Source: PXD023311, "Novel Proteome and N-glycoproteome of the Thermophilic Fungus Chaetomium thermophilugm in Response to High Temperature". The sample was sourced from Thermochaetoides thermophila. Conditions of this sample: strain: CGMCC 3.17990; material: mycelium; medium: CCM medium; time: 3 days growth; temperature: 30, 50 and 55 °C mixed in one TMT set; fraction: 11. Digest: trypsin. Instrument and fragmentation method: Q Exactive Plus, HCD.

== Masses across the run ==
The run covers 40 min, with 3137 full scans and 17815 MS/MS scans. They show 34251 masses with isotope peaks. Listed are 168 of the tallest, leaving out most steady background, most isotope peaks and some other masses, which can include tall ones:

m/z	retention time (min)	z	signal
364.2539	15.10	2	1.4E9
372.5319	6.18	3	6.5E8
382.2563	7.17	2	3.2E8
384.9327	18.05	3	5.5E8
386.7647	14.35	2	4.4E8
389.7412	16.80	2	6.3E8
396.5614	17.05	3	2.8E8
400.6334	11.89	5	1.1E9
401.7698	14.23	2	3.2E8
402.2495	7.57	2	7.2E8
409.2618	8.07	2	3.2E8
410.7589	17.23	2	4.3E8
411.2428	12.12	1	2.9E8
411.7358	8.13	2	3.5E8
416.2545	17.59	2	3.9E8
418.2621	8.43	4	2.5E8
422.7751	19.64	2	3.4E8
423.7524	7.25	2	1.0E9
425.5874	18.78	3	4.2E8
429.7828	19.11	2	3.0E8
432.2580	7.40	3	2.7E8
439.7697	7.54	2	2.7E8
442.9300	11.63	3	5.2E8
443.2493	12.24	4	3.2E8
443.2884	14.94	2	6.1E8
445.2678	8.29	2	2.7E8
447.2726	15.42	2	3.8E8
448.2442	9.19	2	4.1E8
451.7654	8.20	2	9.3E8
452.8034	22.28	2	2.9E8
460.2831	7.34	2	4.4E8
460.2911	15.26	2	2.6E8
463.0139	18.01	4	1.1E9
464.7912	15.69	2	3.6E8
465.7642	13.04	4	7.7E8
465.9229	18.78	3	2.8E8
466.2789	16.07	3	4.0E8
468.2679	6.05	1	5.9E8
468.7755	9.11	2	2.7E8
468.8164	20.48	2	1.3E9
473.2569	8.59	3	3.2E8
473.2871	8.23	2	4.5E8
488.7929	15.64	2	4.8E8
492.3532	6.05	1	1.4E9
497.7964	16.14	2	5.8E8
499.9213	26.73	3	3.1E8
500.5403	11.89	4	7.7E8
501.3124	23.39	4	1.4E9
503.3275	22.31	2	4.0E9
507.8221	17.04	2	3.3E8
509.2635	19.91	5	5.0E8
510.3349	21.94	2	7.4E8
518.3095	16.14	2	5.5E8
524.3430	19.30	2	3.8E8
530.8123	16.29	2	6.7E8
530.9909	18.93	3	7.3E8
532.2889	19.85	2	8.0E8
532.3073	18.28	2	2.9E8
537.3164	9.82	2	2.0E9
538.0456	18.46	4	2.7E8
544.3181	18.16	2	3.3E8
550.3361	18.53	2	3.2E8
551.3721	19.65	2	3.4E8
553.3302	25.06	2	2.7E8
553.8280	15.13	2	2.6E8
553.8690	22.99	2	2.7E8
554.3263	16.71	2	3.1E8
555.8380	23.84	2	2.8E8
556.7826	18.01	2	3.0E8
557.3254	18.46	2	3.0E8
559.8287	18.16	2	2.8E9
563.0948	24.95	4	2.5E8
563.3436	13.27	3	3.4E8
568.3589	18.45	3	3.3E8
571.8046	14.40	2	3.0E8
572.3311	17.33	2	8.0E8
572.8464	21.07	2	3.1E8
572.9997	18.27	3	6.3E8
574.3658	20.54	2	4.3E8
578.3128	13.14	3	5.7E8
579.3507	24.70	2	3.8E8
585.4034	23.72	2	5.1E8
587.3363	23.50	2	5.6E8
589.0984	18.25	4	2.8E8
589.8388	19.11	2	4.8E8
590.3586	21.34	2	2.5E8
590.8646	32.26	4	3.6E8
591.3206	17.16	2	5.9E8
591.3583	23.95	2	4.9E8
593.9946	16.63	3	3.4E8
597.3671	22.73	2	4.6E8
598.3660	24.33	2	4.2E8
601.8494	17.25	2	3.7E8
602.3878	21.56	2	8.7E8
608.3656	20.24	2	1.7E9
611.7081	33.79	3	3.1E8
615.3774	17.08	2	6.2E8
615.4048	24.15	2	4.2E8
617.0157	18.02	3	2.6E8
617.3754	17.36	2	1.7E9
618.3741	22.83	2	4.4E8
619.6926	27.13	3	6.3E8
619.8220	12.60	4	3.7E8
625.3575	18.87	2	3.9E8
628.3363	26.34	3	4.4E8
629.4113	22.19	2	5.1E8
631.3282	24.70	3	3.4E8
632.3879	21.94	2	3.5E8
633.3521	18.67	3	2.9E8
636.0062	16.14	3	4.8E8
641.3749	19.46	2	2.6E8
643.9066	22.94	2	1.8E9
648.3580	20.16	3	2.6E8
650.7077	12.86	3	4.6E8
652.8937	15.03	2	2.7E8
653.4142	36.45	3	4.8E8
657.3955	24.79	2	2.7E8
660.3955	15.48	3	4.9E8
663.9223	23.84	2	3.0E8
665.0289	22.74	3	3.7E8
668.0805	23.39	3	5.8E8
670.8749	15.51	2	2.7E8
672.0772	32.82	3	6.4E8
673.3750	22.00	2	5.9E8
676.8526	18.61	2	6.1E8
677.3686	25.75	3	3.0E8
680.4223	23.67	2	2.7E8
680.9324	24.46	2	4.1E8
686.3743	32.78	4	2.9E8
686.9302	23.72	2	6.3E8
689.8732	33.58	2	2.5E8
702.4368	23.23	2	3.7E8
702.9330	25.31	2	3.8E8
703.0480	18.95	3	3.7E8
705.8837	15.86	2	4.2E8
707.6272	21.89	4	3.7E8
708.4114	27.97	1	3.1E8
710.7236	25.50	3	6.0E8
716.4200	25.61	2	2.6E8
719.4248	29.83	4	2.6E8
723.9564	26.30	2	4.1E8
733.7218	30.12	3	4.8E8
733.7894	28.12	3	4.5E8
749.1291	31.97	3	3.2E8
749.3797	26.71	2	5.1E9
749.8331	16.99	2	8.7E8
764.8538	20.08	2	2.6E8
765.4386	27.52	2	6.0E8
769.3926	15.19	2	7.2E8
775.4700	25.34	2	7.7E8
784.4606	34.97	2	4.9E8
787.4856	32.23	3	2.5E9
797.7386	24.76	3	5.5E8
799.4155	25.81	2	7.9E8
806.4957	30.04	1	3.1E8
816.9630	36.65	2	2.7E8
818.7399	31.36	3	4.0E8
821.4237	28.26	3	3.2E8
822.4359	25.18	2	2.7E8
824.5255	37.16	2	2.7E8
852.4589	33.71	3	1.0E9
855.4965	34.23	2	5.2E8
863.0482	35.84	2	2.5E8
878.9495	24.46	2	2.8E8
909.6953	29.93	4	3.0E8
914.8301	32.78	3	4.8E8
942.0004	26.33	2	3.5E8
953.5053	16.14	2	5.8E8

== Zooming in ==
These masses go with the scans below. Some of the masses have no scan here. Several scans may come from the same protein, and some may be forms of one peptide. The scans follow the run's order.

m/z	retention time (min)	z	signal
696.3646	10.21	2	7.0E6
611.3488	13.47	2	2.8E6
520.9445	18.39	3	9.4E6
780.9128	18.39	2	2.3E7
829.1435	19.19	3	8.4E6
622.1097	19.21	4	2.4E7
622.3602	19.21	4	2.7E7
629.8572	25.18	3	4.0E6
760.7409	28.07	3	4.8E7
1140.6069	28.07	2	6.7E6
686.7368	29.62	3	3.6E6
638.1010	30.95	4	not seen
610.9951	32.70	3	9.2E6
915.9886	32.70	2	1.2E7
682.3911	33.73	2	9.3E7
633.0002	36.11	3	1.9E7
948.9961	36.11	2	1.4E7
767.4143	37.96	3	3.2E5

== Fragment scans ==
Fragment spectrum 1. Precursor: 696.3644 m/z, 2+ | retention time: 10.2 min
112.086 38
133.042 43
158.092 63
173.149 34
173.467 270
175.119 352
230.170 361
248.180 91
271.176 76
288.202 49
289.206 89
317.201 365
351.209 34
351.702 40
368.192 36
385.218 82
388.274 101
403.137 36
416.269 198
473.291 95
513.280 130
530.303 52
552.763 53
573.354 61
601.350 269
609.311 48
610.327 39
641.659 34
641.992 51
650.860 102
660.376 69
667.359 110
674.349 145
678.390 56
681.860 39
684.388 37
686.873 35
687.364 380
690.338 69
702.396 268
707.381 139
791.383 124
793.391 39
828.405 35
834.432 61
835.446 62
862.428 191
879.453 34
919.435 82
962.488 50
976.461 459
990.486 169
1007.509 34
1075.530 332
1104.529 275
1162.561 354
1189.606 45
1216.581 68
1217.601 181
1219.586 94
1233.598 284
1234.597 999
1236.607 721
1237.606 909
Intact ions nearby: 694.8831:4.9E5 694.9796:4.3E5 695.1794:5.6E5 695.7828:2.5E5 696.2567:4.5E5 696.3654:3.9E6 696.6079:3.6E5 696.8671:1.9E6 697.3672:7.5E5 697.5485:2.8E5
Ion assignments: 175.12 y1 +R; 288.20 y2 +L; 530.30 y4 +QN; 690.34 y5 +C[+57.0215]; 791.38 y6 +T; 919.44 y7 +Q; 976.46 y8 +G; 1075.53 y9 +V; 317.20 b1 +[+229.1629]-S; 416.27 b2 +V; 473.29 b3 +G; 601.35 b4 +Q; 702.40 b5 +T; 862.43 b6 +C[+57.0215]; 990.49 b7 +Q; 1104.53 b8 +N; 1217.60 b9 +L; 158.09 y1-NH3; 271.18 y2-NH3; 385.22 y3-NH3; 513.28 y4-NH3; 684.39 b5-H2O; 289.21 a1; 388.27 a2; 573.35 a4; 834.43 a6; 962.49 a7; 687.36 precursor-H2O²⁺; 403.14 int C[+57.0215]QN; 112.09 R-NH3 immonium; 133.04 C(cam) immonium; 230.17 intact tag
Candidates: {"[+229.1629]-SVGQTC[+57.0215]QNLR": "99%"}

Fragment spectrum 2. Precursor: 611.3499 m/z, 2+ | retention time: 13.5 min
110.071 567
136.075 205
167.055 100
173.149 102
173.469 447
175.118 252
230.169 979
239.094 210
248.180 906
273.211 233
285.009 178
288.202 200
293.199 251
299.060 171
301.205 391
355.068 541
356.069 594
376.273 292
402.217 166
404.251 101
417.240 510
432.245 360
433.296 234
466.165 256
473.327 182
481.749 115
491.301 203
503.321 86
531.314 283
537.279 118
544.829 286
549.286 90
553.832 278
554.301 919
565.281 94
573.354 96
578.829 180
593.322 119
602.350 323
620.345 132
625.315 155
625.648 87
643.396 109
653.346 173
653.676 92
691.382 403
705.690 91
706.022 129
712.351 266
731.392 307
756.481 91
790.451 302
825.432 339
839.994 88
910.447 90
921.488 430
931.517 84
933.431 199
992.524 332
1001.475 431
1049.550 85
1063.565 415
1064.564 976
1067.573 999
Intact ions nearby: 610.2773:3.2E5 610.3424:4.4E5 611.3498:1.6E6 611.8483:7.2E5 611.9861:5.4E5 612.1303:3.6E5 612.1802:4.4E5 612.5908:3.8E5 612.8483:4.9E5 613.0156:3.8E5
Ion assignments: 491.30 y2 +K[+229.1629]D; 620.35 y3 +E; 691.38 y4 +A; 790.45 y5 +V; 921.49 y6 +M; 301.21 b1 +[+229.1629]-A; 432.25 b2 +M; 531.31 b3 +V; 602.35 b4 +A; 731.39 b5 +E; 544.83 b6²⁺ +K[+229.1629]; 273.21 a1; 404.25 a2; 503.32 a3; 230.17 intact tag
Candidates: {"[+229.1629]-AMVAEK[+229.1629]D": "99%"}

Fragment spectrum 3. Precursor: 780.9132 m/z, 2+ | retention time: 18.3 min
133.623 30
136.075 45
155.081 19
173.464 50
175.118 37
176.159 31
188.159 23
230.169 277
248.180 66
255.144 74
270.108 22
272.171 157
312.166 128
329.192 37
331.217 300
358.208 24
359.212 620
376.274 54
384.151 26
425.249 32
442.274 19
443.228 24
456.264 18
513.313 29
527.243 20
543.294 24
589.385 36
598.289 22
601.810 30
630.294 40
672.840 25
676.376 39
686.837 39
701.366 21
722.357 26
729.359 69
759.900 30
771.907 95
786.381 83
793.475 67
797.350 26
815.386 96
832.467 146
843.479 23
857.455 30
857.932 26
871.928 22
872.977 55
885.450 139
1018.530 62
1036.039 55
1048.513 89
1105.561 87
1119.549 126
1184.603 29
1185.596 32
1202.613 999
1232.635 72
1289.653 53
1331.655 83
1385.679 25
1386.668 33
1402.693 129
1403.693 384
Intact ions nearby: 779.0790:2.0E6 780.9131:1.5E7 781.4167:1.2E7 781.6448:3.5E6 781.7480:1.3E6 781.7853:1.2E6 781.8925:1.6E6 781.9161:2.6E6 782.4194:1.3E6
Ion assignments: 175.12 y1 +R; 272.17 y2 +P; 329.19 y3 +G; 442.27 y4 +L; 513.31 y5 +A; 676.38 y6 +Y; 832.47 y8 +GV; 1018.53 y10 +GE; 1105.56 y11 +S; 1202.61 y12 +P; 601.81 y12²⁺; 359.21 b1 +[+229.1629]-E; 456.26 b2 +P; 543.29 b3 +S; 729.36 b5 +GE; 786.38 b6 +G; 885.45 b7 +V; 1048.51 b8 +Y; 1119.55 b9 +A; 1232.64 b10 +L; 1289.65 b11 +G; 255.14 y2-NH3; 312.17 y3-NH3; 425.25 y4-NH3; 1184.60 y12-H2O; 1185.60 y12-NH3; 331.22 a1; 701.37 a5; 857.46 a7; 771.91 precursor-H2O²⁺; 155.08 int GP; 527.24 int PSGEGV; 136.08 Y immonium; 230.17 intact tag
Candidates: {"[+229.1629]-EPSGEGVYALGPR": "99%"}

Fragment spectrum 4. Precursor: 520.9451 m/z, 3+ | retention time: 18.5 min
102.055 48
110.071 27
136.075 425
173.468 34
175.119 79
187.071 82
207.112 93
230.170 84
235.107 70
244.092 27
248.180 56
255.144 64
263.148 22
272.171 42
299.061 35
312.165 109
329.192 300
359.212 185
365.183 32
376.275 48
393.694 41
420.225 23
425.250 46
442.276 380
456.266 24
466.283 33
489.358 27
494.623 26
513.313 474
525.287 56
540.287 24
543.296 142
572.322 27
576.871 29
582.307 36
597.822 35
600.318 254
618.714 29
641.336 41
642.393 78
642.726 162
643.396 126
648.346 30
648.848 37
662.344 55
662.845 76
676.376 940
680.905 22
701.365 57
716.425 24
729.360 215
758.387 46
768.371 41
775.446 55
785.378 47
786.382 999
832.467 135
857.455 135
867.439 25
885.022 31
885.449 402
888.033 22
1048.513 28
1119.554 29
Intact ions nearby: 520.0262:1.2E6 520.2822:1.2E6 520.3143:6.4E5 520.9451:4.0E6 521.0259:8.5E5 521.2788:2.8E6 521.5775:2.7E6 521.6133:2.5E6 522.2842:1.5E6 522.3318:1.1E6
The same neutral mass as scan 3, at another charge and at about the same time. Recurring here: scan 3's b9, y1, y2, y3, y4, y5, y6 and y8.
Ion assignments: 175.12 y1 +R; 272.17 y2 +P; 329.19 y3 +G; 442.28 y4 +L; 513.31 y5 +A; 676.38 y6 +Y; 775.45 y7 +V; 832.47 y8 +G; 359.21 b1 +[+229.1629]-E; 456.27 b2 +P; 543.30 b3 +S; 600.32 b4 +G; 729.36 b5 +E; 786.38 b6 +G; 885.45 b7 +V; 1048.51 b8 +Y; 1119.55 b9 +A; 255.14 y2-NH3; 312.17 y3-NH3; 425.25 y4-NH3; 525.29 b3-H2O; 582.31 b4-H2O; 768.37 b6-H2O; 867.44 b7-H2O; 572.32 a4; 701.37 a5; 758.39 a6; 857.46 a7; 187.07 int GE; 207.11 int YA-CO; 235.11 int YA; 244.09 int GEG; 102.06 E immonium; 136.08 Y immonium; 230.17 intact tag
Candidates: {"[+229.1629]-EPSGEGVYALGPR": "99%"}

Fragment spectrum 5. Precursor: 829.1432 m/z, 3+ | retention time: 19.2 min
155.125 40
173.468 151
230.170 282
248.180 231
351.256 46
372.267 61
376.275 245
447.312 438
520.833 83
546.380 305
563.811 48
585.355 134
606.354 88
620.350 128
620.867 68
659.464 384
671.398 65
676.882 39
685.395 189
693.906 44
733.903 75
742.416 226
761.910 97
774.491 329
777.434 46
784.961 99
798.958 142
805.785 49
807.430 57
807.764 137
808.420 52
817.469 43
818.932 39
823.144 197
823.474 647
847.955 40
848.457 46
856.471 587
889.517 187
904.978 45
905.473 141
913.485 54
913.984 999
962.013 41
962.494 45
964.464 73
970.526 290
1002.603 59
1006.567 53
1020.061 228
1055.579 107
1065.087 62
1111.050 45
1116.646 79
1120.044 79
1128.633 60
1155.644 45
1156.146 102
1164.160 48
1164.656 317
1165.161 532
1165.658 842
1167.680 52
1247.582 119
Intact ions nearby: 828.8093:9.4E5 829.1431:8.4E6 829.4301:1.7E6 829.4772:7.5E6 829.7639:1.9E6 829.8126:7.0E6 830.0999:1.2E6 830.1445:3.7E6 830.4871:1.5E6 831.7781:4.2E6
Ion assignments: 376.28 y1 +K[+229.1629]; 447.31 y2 +A; 546.38 y3 +V; 659.46 y4 +L; 774.49 y5 +D; 889.52 y6 +D; 1002.60 y7 +L; 1116.65 y8 +N; 372.27 b2²⁺ +[+229.1629]-K[+229.1629]R; 520.83 b5²⁺ +PAE; 585.36 b6²⁺ +E; 685.40 b8²⁺ +AE; 742.42 b9²⁺ +N; 798.96 b10²⁺ +L; 856.47 b11²⁺ +D; 913.98 b12²⁺ +D; 970.53 b13²⁺ +L; 1020.06 b14²⁺ +V; 1055.58 b15²⁺ +A; 676.88 b8-NH3²⁺; 733.90 b9-NH3²⁺; 847.96 b11-NH3²⁺; 904.98 b12-H2O²⁺; 905.47 b12-NH3²⁺; 962.01 b13-NH3²⁺; 823.14 precursor-H2O³⁺; 823.47 precursor-NH3³⁺; 230.17 intact tag; 848.46 b11-NH3²⁺ 13C
Candidates: {"[+229.1629]-K[+229.1629]RPAEEAENLDDLVAK[+229.1629]": "99%"}

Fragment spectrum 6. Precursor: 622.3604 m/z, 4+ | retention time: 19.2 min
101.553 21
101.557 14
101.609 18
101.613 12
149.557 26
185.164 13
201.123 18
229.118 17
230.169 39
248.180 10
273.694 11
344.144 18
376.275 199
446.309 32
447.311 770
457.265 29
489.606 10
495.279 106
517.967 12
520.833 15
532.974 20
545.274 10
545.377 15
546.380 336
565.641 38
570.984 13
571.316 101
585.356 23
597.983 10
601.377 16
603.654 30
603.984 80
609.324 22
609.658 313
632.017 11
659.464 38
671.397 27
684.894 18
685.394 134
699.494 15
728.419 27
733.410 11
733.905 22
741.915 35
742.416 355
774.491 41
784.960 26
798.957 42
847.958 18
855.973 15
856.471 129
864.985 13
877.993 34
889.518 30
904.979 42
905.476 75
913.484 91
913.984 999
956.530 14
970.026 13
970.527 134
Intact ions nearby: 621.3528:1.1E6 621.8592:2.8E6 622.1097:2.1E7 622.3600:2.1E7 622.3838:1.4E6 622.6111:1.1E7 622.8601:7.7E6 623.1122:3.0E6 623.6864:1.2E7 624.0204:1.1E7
Ion assignments: 376.28 y1 +K[+229.1629]; 447.31 y2 +A; 546.38 y3 +V; 273.69 y3²⁺; 659.46 y4 +L; 774.49 y5 +D; 889.52 y6 +D; 520.83 b5²⁺; 585.36 b6²⁺ +E; 685.39 b8²⁺ +AE; 457.27 b8³⁺; 742.42 b9²⁺ +N; 495.28 b9³⁺; 798.96 b10²⁺ +L; 532.97 b10³⁺; 856.47 b11²⁺ +D; 571.32 b11³⁺; 913.98 b12²⁺ +D; 609.66 b12³⁺; 970.53 b13²⁺ +L; 733.41 b9-H2O²⁺; 733.91 b9-NH3²⁺; 847.96 b11-NH3²⁺; 904.98 b12-H2O²⁺; 905.48 b12-NH3²⁺; 201.12 int LD-CO; 229.12 int LD; 344.14 int LDD; 230.17 intact tag
Candidates: {"[+229.1629]-K[+229.1629]RPAEEAENLDDLVAK[+229.1629] with an M+1 precursor": "99%"}

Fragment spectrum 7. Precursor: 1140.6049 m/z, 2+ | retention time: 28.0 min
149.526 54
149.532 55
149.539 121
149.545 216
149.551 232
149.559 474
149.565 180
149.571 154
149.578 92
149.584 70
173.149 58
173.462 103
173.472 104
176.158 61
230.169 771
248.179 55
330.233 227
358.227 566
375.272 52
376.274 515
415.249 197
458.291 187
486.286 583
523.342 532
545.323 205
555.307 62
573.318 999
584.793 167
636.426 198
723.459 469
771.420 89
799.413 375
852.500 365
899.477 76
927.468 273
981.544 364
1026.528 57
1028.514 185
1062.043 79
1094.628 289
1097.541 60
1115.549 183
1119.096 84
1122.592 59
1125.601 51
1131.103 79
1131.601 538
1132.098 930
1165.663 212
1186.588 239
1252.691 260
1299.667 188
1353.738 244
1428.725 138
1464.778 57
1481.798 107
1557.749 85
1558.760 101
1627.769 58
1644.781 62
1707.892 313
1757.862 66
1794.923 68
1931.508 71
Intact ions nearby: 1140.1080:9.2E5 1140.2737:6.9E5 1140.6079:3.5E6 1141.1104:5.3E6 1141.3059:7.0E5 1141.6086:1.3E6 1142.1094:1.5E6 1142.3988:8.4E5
Ion assignments: 376.27 y1 +K[+229.1629]; 523.34 y2 +F; 636.43 y3 +L; 723.46 y4 +S; 852.50 y5 +E; 981.54 y6 +E; 1094.63 y7 +L; 1165.66 y8 +A; 1252.69 y9 +S; 1353.74 y10 +T; 1481.80 y11 +Q; 1707.89 y13 +PE; 1794.92 y14 +S; 358.23 b1 +[+229.1629]-Q; 415.25 b2 +G; 486.29 b3 +A; 573.32 b4 +S; 799.41 b6 +PE; 927.47 b7 +Q; 1028.51 b8 +T; 1115.55 b9 +S; 1186.59 b10 +A; 1299.67 b11 +L; 1428.73 b12 +E; 1557.75 b13 +E; 1644.78 b14 +S; 1757.86 b15 +L; 1464.78 y11-NH3; 555.31 b4-H2O; 1097.54 b9-H2O; 1627.77 b14-NH3; 330.23 a1; 458.29 a3; 545.32 a4; 771.42 a6; 899.48 a7; 1131.60 precursor-H2O²⁺; 1132.10 precursor-NH3²⁺; 230.17 intact tag; 1558.76 b13 13C
Candidates: {"[+229.1629]-QGASPEQTSALEESLFK[+229.1629]": "99%"}

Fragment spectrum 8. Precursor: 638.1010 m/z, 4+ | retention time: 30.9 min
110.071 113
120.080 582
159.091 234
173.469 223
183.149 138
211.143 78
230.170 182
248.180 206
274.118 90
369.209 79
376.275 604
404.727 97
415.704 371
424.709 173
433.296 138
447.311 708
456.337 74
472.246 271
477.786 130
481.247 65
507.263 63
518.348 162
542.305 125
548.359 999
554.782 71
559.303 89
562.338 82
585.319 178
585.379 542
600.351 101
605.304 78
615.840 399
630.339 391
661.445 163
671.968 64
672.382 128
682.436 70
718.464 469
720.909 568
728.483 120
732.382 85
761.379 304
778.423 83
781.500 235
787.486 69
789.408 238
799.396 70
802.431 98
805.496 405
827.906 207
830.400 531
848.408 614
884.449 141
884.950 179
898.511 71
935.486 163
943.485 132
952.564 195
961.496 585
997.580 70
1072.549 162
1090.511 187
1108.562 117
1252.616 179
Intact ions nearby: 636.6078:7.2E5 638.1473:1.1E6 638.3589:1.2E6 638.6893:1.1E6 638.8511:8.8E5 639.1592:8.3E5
Ion assignments: 507.26 y4; 935.49 y8; 1072.55 y9 +H; 605.30 y10²⁺ +H; 799.40 y13²⁺ +WTT; 827.91 y14²⁺ +G; 884.45 y15²⁺ +L; 456.34 b2 +[+229.1629]-IL; 585.38 b3 +E; 682.44 b4 +P; 781.50 b5 +V; 898.51 b14-H2O²⁺; 110.07 H immonium; 120.08 F immonium; 159.09 W immonium; 230.17 intact tag; 884.95 y15²⁺ 13C
Candidates: {"[+229.1629]-ILEPVLGWTTHHSIVEFQGR with an M+1 precursor": "99%"}

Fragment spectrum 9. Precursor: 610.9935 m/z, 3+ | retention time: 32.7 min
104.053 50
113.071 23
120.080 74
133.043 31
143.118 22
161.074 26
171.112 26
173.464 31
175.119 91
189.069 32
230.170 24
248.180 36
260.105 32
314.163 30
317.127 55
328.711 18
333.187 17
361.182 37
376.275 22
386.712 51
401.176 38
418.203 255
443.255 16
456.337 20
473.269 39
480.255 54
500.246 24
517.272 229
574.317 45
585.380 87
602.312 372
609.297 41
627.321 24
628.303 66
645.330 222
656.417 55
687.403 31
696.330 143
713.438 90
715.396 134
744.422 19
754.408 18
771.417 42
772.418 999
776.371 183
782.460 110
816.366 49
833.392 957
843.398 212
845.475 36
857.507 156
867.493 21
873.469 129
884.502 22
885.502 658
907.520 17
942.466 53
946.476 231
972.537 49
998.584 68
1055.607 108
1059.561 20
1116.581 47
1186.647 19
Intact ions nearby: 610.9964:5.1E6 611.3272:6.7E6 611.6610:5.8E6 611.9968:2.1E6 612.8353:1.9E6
Ion assignments: 175.12 y1 +R; 361.18 y3 +GE; 418.20 y4 +G; 517.27 y5 +V; 645.33 y6 +Q; 776.37 y7 +M; 833.39 y8 +G; 946.48 y9 +I; 1059.56 y10 +L; 1116.58 y11 +G; 473.27 b2 +[+229.1629]-GW; 602.31 b3 +E; 715.40 b4 +I; 772.42 b5 +G; 885.50 b6 +L; 998.58 b7 +I; 1055.61 b8 +G; 1186.65 b9 +M; 401.18 y4-NH3; 500.25 y5-NH3; 627.32 y6-H2O; 628.30 y6-NH3; 314.16 y6-H2O²⁺; 816.37 y8-NH3; 754.41 b5-H2O; 867.49 b6-H2O; 574.32 a3; 687.40 a4; 744.42 a5; 857.51 a6; 143.12 int IG-CO; 161.07 int GM-CO; 171.11 int IG; 189.07 int GM; 260.11 int MQ; 317.13 int GMQ; 104.05 M immonium; 230.17 intact tag
Candidates: {"[+229.1629]-GWEIGLIGMQVGGER": "99%"}

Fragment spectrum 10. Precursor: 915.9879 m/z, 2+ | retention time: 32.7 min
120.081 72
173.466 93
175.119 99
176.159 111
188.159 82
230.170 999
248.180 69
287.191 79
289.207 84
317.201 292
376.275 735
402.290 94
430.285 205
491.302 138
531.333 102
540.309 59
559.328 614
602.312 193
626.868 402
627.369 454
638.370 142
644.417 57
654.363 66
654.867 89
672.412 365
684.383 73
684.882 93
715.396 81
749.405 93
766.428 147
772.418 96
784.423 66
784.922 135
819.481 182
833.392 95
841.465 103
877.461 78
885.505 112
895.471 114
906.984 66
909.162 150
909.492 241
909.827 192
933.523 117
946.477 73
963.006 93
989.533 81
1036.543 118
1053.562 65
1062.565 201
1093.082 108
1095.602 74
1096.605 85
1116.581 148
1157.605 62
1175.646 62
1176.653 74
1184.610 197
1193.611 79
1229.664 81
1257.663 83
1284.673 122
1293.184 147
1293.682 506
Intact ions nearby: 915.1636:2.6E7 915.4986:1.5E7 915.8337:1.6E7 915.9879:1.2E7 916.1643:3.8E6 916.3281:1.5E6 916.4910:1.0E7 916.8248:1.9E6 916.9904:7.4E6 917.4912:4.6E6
The same neutral mass as scan 9, in a different charge state and at about the same time. Shared peaks include that scan's b3, b4, b5, b6, y1, y8, y9 and y11.
Ion assignments: 175.12 y1 +R; 833.39 y8; 946.48 y9 +I; 1116.58 y11 +GL; 1229.66 y12 +I; 287.19 b1 +[+229.1629]-G; 602.31 b3 +WE; 715.40 b4 +I; 772.42 b5 +G; 885.51 b6 +L; 906.98 precursor-H2O²⁺; 230.17 intact tag
Candidates: {"[+229.1629]-GWEIGLIGMQVGGER": "90%"}
Likely co-fragmented peptide: [+229.1629]-SLELFNEIAEDK[+229.1629]EQFDK[+229.1629]/3 at m/z 914.83, with 376.28 y1; 430.29 b2; 491.30 y2; 559.33 b3; 638.37 y3; 672.41 b4; 766.43 y4; 819.48 b5; 895.47 y5; 933.52 b6; 1062.57 b7; 1175.65 b8

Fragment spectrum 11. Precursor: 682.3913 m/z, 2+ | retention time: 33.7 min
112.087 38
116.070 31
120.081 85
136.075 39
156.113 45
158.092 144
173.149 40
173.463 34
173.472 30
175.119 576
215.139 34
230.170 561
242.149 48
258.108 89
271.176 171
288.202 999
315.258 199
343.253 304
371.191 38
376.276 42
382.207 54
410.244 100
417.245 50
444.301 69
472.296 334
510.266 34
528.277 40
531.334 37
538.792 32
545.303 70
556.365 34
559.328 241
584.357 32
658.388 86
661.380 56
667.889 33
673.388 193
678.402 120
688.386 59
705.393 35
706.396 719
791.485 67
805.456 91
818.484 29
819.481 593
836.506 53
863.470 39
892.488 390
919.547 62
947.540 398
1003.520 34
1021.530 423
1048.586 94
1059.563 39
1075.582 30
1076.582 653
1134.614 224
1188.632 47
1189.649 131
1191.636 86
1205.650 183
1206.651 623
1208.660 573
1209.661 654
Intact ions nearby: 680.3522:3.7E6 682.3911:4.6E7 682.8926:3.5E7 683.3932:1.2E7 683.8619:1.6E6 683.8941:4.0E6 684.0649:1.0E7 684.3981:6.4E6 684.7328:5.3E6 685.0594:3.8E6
Ion assignments: 175.12 y1 +R; 288.20 y2 +L; 417.25 y3 +E; 545.30 y4 +Q; 658.39 y5 +L; 805.46 y6 +F; 892.49 y7 +S; 1021.53 y8 +E; 343.25 b1 +[+229.1629]-L; 472.30 b2 +E; 559.33 b3 +S; 706.40 b4 +F; 819.48 b5 +L; 947.54 b6 +Q; 1076.58 b7 +E; 158.09 y1-NH3; 271.18 y2-NH3; 528.28 y4-NH3; 1003.52 y8-H2O; 688.39 b4-H2O; 1059.56 b7-NH3; 315.26 a1; 444.30 a2; 531.33 a3; 678.40 a4; 791.49 a5; 919.55 a6; 1048.59 a7; 673.39 precursor-H2O²⁺; 242.15 int LQ; 258.11 int QE; 371.19 int LQE; 112.09 R-NH3 immonium; 120.08 F immonium; 230.17 intact tag
Candidates: {"[+229.1629]-LESFLQELR": "99%"}

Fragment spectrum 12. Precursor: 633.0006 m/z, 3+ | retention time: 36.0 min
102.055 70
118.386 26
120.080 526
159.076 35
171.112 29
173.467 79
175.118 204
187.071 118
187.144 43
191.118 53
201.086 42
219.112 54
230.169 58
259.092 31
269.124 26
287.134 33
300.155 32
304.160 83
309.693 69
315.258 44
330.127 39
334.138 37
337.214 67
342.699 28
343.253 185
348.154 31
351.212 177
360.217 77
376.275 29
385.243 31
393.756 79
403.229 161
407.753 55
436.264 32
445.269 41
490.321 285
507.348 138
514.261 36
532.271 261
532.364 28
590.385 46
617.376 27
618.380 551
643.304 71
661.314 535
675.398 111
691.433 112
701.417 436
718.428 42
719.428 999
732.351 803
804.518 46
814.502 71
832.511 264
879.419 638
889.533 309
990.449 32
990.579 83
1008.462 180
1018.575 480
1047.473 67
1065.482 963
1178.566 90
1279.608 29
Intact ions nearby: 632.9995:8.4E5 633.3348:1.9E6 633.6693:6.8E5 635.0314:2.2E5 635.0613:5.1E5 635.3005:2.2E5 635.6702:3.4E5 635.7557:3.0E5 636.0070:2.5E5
Ion assignments: 175.12 y1 +R; 304.16 y2 +E; 403.23 y3 +V; 532.27 y4 +E; 661.31 y5 +E; 732.35 y6 +A; 879.42 y7 +F; 1008.46 y8 +E; 1065.48 y9 +G; 1178.57 y10 +L; 1279.61 y11 +T; 343.25 b1 +[+229.1629]-I; 490.32 b2 +F; 618.38 b3 +Q; 719.43 b4 +T; 832.51 b5 +L; 889.53 b6 +G; 1018.58 b7 +E; 287.13 y2-NH3; 514.26 y4-H2O; 643.30 y5-H2O; 990.45 y8-H2O; 1047.47 y9-H2O; 701.42 b4-H2O; 814.50 b5-H2O; 315.26 a1; 590.39 a3; 691.43 a4; 804.52 a5; 990.58 a7; 159.08 int GE-CO; 171.11 int LG; 187.07 int GE; 191.12 int FA-CO; 201.09 int AE; 219.11 int FA; 259.09 int EE; 300.16 int LGE; 330.13 int AEE; 334.14 int GEF; 348.15 int EFA; 102.06 E immonium; 120.08 F immonium; 230.17 intact tag
Candidates: {"[+229.1629]-IFQTLGEFAEEVER": "99%"}

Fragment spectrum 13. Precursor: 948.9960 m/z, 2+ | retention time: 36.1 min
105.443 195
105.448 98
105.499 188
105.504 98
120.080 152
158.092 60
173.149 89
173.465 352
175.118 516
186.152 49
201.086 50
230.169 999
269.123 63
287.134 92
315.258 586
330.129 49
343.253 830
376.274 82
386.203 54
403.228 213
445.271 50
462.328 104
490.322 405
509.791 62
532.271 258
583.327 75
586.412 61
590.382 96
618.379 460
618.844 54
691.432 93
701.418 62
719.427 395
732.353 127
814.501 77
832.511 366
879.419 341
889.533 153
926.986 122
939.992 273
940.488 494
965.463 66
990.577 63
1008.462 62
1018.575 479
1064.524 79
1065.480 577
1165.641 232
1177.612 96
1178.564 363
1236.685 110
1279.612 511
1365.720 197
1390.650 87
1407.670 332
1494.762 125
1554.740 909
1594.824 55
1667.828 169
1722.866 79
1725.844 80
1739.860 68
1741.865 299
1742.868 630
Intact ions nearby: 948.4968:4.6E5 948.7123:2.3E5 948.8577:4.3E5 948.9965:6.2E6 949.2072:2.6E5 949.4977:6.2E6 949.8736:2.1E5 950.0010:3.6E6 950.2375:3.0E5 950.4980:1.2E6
Same neutral mass as scan 12, in a different charge state and at about the same time. Recurring here: scan 12's y3, y4, y6, y7, y8, y9, y10 and y11.
Ion assignments: 175.12 y1 +R; 403.23 y3 +VE; 532.27 y4 +E; 732.35 y6 +AE; 879.42 y7 +F; 1008.46 y8 +E; 1065.48 y9 +G; 1178.56 y10 +L; 1279.61 y11 +T; 1407.67 y12 +Q; 1554.74 y13 +F; 343.25 b1 +[+229.1629]-I; 490.32 b2 +F; 618.38 b3 +Q; 719.43 b4 +T; 832.51 b5 +L; 889.53 b6 +G; 1018.58 b7 +E; 1165.64 b8 +F; 1236.69 b9 +A; 1365.72 b10 +E; 1494.76 b11 +E; 1722.87 b13 +VE; 158.09 y1-NH3; 287.13 y2-NH3; 386.20 y3-NH3; 1390.65 y12-NH3; 701.42 b4-H2O; 814.50 b5-H2O; 315.26 a1; 462.33 a2; 590.38 a3; 691.43 a4; 990.58 a7; 939.99 precursor-H2O²⁺; 940.49 precursor-NH3²⁺; 201.09 int AE; 330.13 int AEE; 120.08 F immonium; 230.17 intact tag
Candidates: {"[+229.1629]-IFQTLGEFAEEVER": "99%"}
Likely co-fragmented peptide: [+229.1629]-AFADAMEVIPTTLAENAGLNPIK[+229.1629]/3 at m/z 948.85, with 376.27 y1; 586.41 y3; 965.46 b7; 1064.52 b8; 1177.61 b9

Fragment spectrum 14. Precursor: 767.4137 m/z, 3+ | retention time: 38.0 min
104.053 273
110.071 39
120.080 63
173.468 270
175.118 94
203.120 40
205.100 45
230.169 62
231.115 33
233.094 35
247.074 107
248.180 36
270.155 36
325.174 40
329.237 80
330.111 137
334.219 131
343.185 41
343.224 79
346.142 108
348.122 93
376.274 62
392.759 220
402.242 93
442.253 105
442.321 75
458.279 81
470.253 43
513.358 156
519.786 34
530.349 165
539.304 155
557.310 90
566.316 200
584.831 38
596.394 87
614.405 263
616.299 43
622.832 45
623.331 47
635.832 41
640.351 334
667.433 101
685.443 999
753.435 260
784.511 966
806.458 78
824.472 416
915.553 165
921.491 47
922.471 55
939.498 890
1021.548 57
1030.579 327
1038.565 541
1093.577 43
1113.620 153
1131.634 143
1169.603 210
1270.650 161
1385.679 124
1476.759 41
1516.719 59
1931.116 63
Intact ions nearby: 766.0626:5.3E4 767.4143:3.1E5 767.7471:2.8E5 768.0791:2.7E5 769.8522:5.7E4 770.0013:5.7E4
Ion assignments: 175.12 y1 +R; 402.24 y3 +NL; 539.30 y4 +H; 270.16 y4²⁺; 640.35 y5 +T; 753.44 y6 +L; 824.47 y7 +A; 939.50 y8 +D; 470.25 y8²⁺; 1038.57 y9 +V; 519.79 y9²⁺; 1169.60 y10 +M; 1270.65 y11 +T; 635.83 y11²⁺; 1385.68 y12 +D; 1516.72 y13 +M; 329.24 b1 +[+229.1629]-V; 442.32 b2 +L; 513.36 b3 +A; 614.41 b4 +T; 685.44 b5 +A; 784.51 b6 +V; 915.55 b7 +M; 1030.58 b8 +D; 1131.63 b9 +T; 1476.76 b12 +MVD; 806.46 y7-H2O; 921.49 y8-H2O; 922.47 y8-NH3; 1021.55 y9-NH3; 596.39 b4-H2O; 667.43 b5-H2O; 1113.62 b9-H2O; 203.12 int VM-CO; 205.10 int TM-CO; 231.12 int VM; 233.09 int TM; 247.07 int MD; 330.11 int MDT-H2O; 346.14 int VMD; 348.12 int MDT; 104.05 M immonium; 110.07 H immonium; 230.17 intact tag
Candidates: {"[+229.1629]-VLATAVMDTMVDALTHNLR": "99%"}

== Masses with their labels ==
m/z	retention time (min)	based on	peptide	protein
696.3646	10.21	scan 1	[+229.1629]-SVGQTC[+57.0215]QNLR	Armadillo-like helical domain-containing protein (G0RYX8)
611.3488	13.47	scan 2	[+229.1629]-AMVAEK[+229.1629]D	Armadillo-like helical domain-containing protein (G0RYX8)
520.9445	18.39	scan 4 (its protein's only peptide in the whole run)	[+229.1629]-EPSGEGVYALGPR	Xylosidase-like protein (G0S0W1) (rests on one peptide)
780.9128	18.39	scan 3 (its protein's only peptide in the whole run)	[+229.1629]-EPSGEGVYALGPR	Xylosidase-like protein (G0S0W1) (rests on one peptide)
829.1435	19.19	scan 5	[+229.1629]-K[+229.1629]RPAEEAENLDDLVAK[+229.1629]	FPR4
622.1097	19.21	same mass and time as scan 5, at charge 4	[+229.1629]-K[+229.1629]RPAEEAENLDDLVAK[+229.1629]	FPR4
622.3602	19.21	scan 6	[+229.1629]-K[+229.1629]RPAEEAENLDDLVAK[+229.1629] with an M+1 precursor	FPR4
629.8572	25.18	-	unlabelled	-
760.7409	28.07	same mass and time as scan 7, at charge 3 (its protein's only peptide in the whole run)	[+229.1629]-QGASPEQTSALEESLFK[+229.1629]	GOLD domain-containing protein (G0SF86) (rests on one peptide)
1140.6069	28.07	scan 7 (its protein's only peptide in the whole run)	[+229.1629]-QGASPEQTSALEESLFK[+229.1629]	GOLD domain-containing protein (G0SF86) (rests on one peptide)
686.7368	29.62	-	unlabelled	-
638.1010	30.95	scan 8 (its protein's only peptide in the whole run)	[+229.1629]-ILEPVLGWTTHHSIVEFQGR with an M+1 precursor	Xylosidase-like protein (G0S0W1) (rests on one peptide)
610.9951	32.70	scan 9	[+229.1629]-GWEIGLIGMQVGGER	FPR4
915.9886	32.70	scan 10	[+229.1629]-GWEIGLIGMQVGGER	FPR4
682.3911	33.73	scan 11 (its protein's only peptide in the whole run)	[+229.1629]-LESFLQELR	Mitochondrial import inner membrane translocase subunit TIM44 (G0SC98) (rests on one peptide)
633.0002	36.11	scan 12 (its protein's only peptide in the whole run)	[+229.1629]-IFQTLGEFAEEVER	Uncharacterized protein (G0SHX9) (rests on one peptide)
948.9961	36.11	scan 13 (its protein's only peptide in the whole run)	[+229.1629]-IFQTLGEFAEEVER	Uncharacterized protein (G0SHX9) (rests on one peptide)
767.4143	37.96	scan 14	[+229.1629]-VLATAVMDTMVDALTHNLR	Armadillo-like helical domain-containing protein (G0RYX8)

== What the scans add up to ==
- Scans 1, 2 and 14: 3 peptides of Armadillo-like helical domain-containing protein (CTHT_0000950, G0RYX8, Chaetomium thermophilum). These scans cover residues 270-279, 451-469 and 670-676 of its 676 residues.
- Scans 3, 4 and 8: 2 peptides of Xylosidase-like protein (CTHT_0011440, G0S0W1, Chaetomium thermophilum). These scans cover residues 176-188 and 269-288 of its 327 residues.
- Scans 5, 6, 9 and 10: 2 peptides of FK506-binding protein 4 (FPR4, G0SC91, Chaetomium thermophilum). These scans cover residues 286-301 and 435-449 of its 483 residues.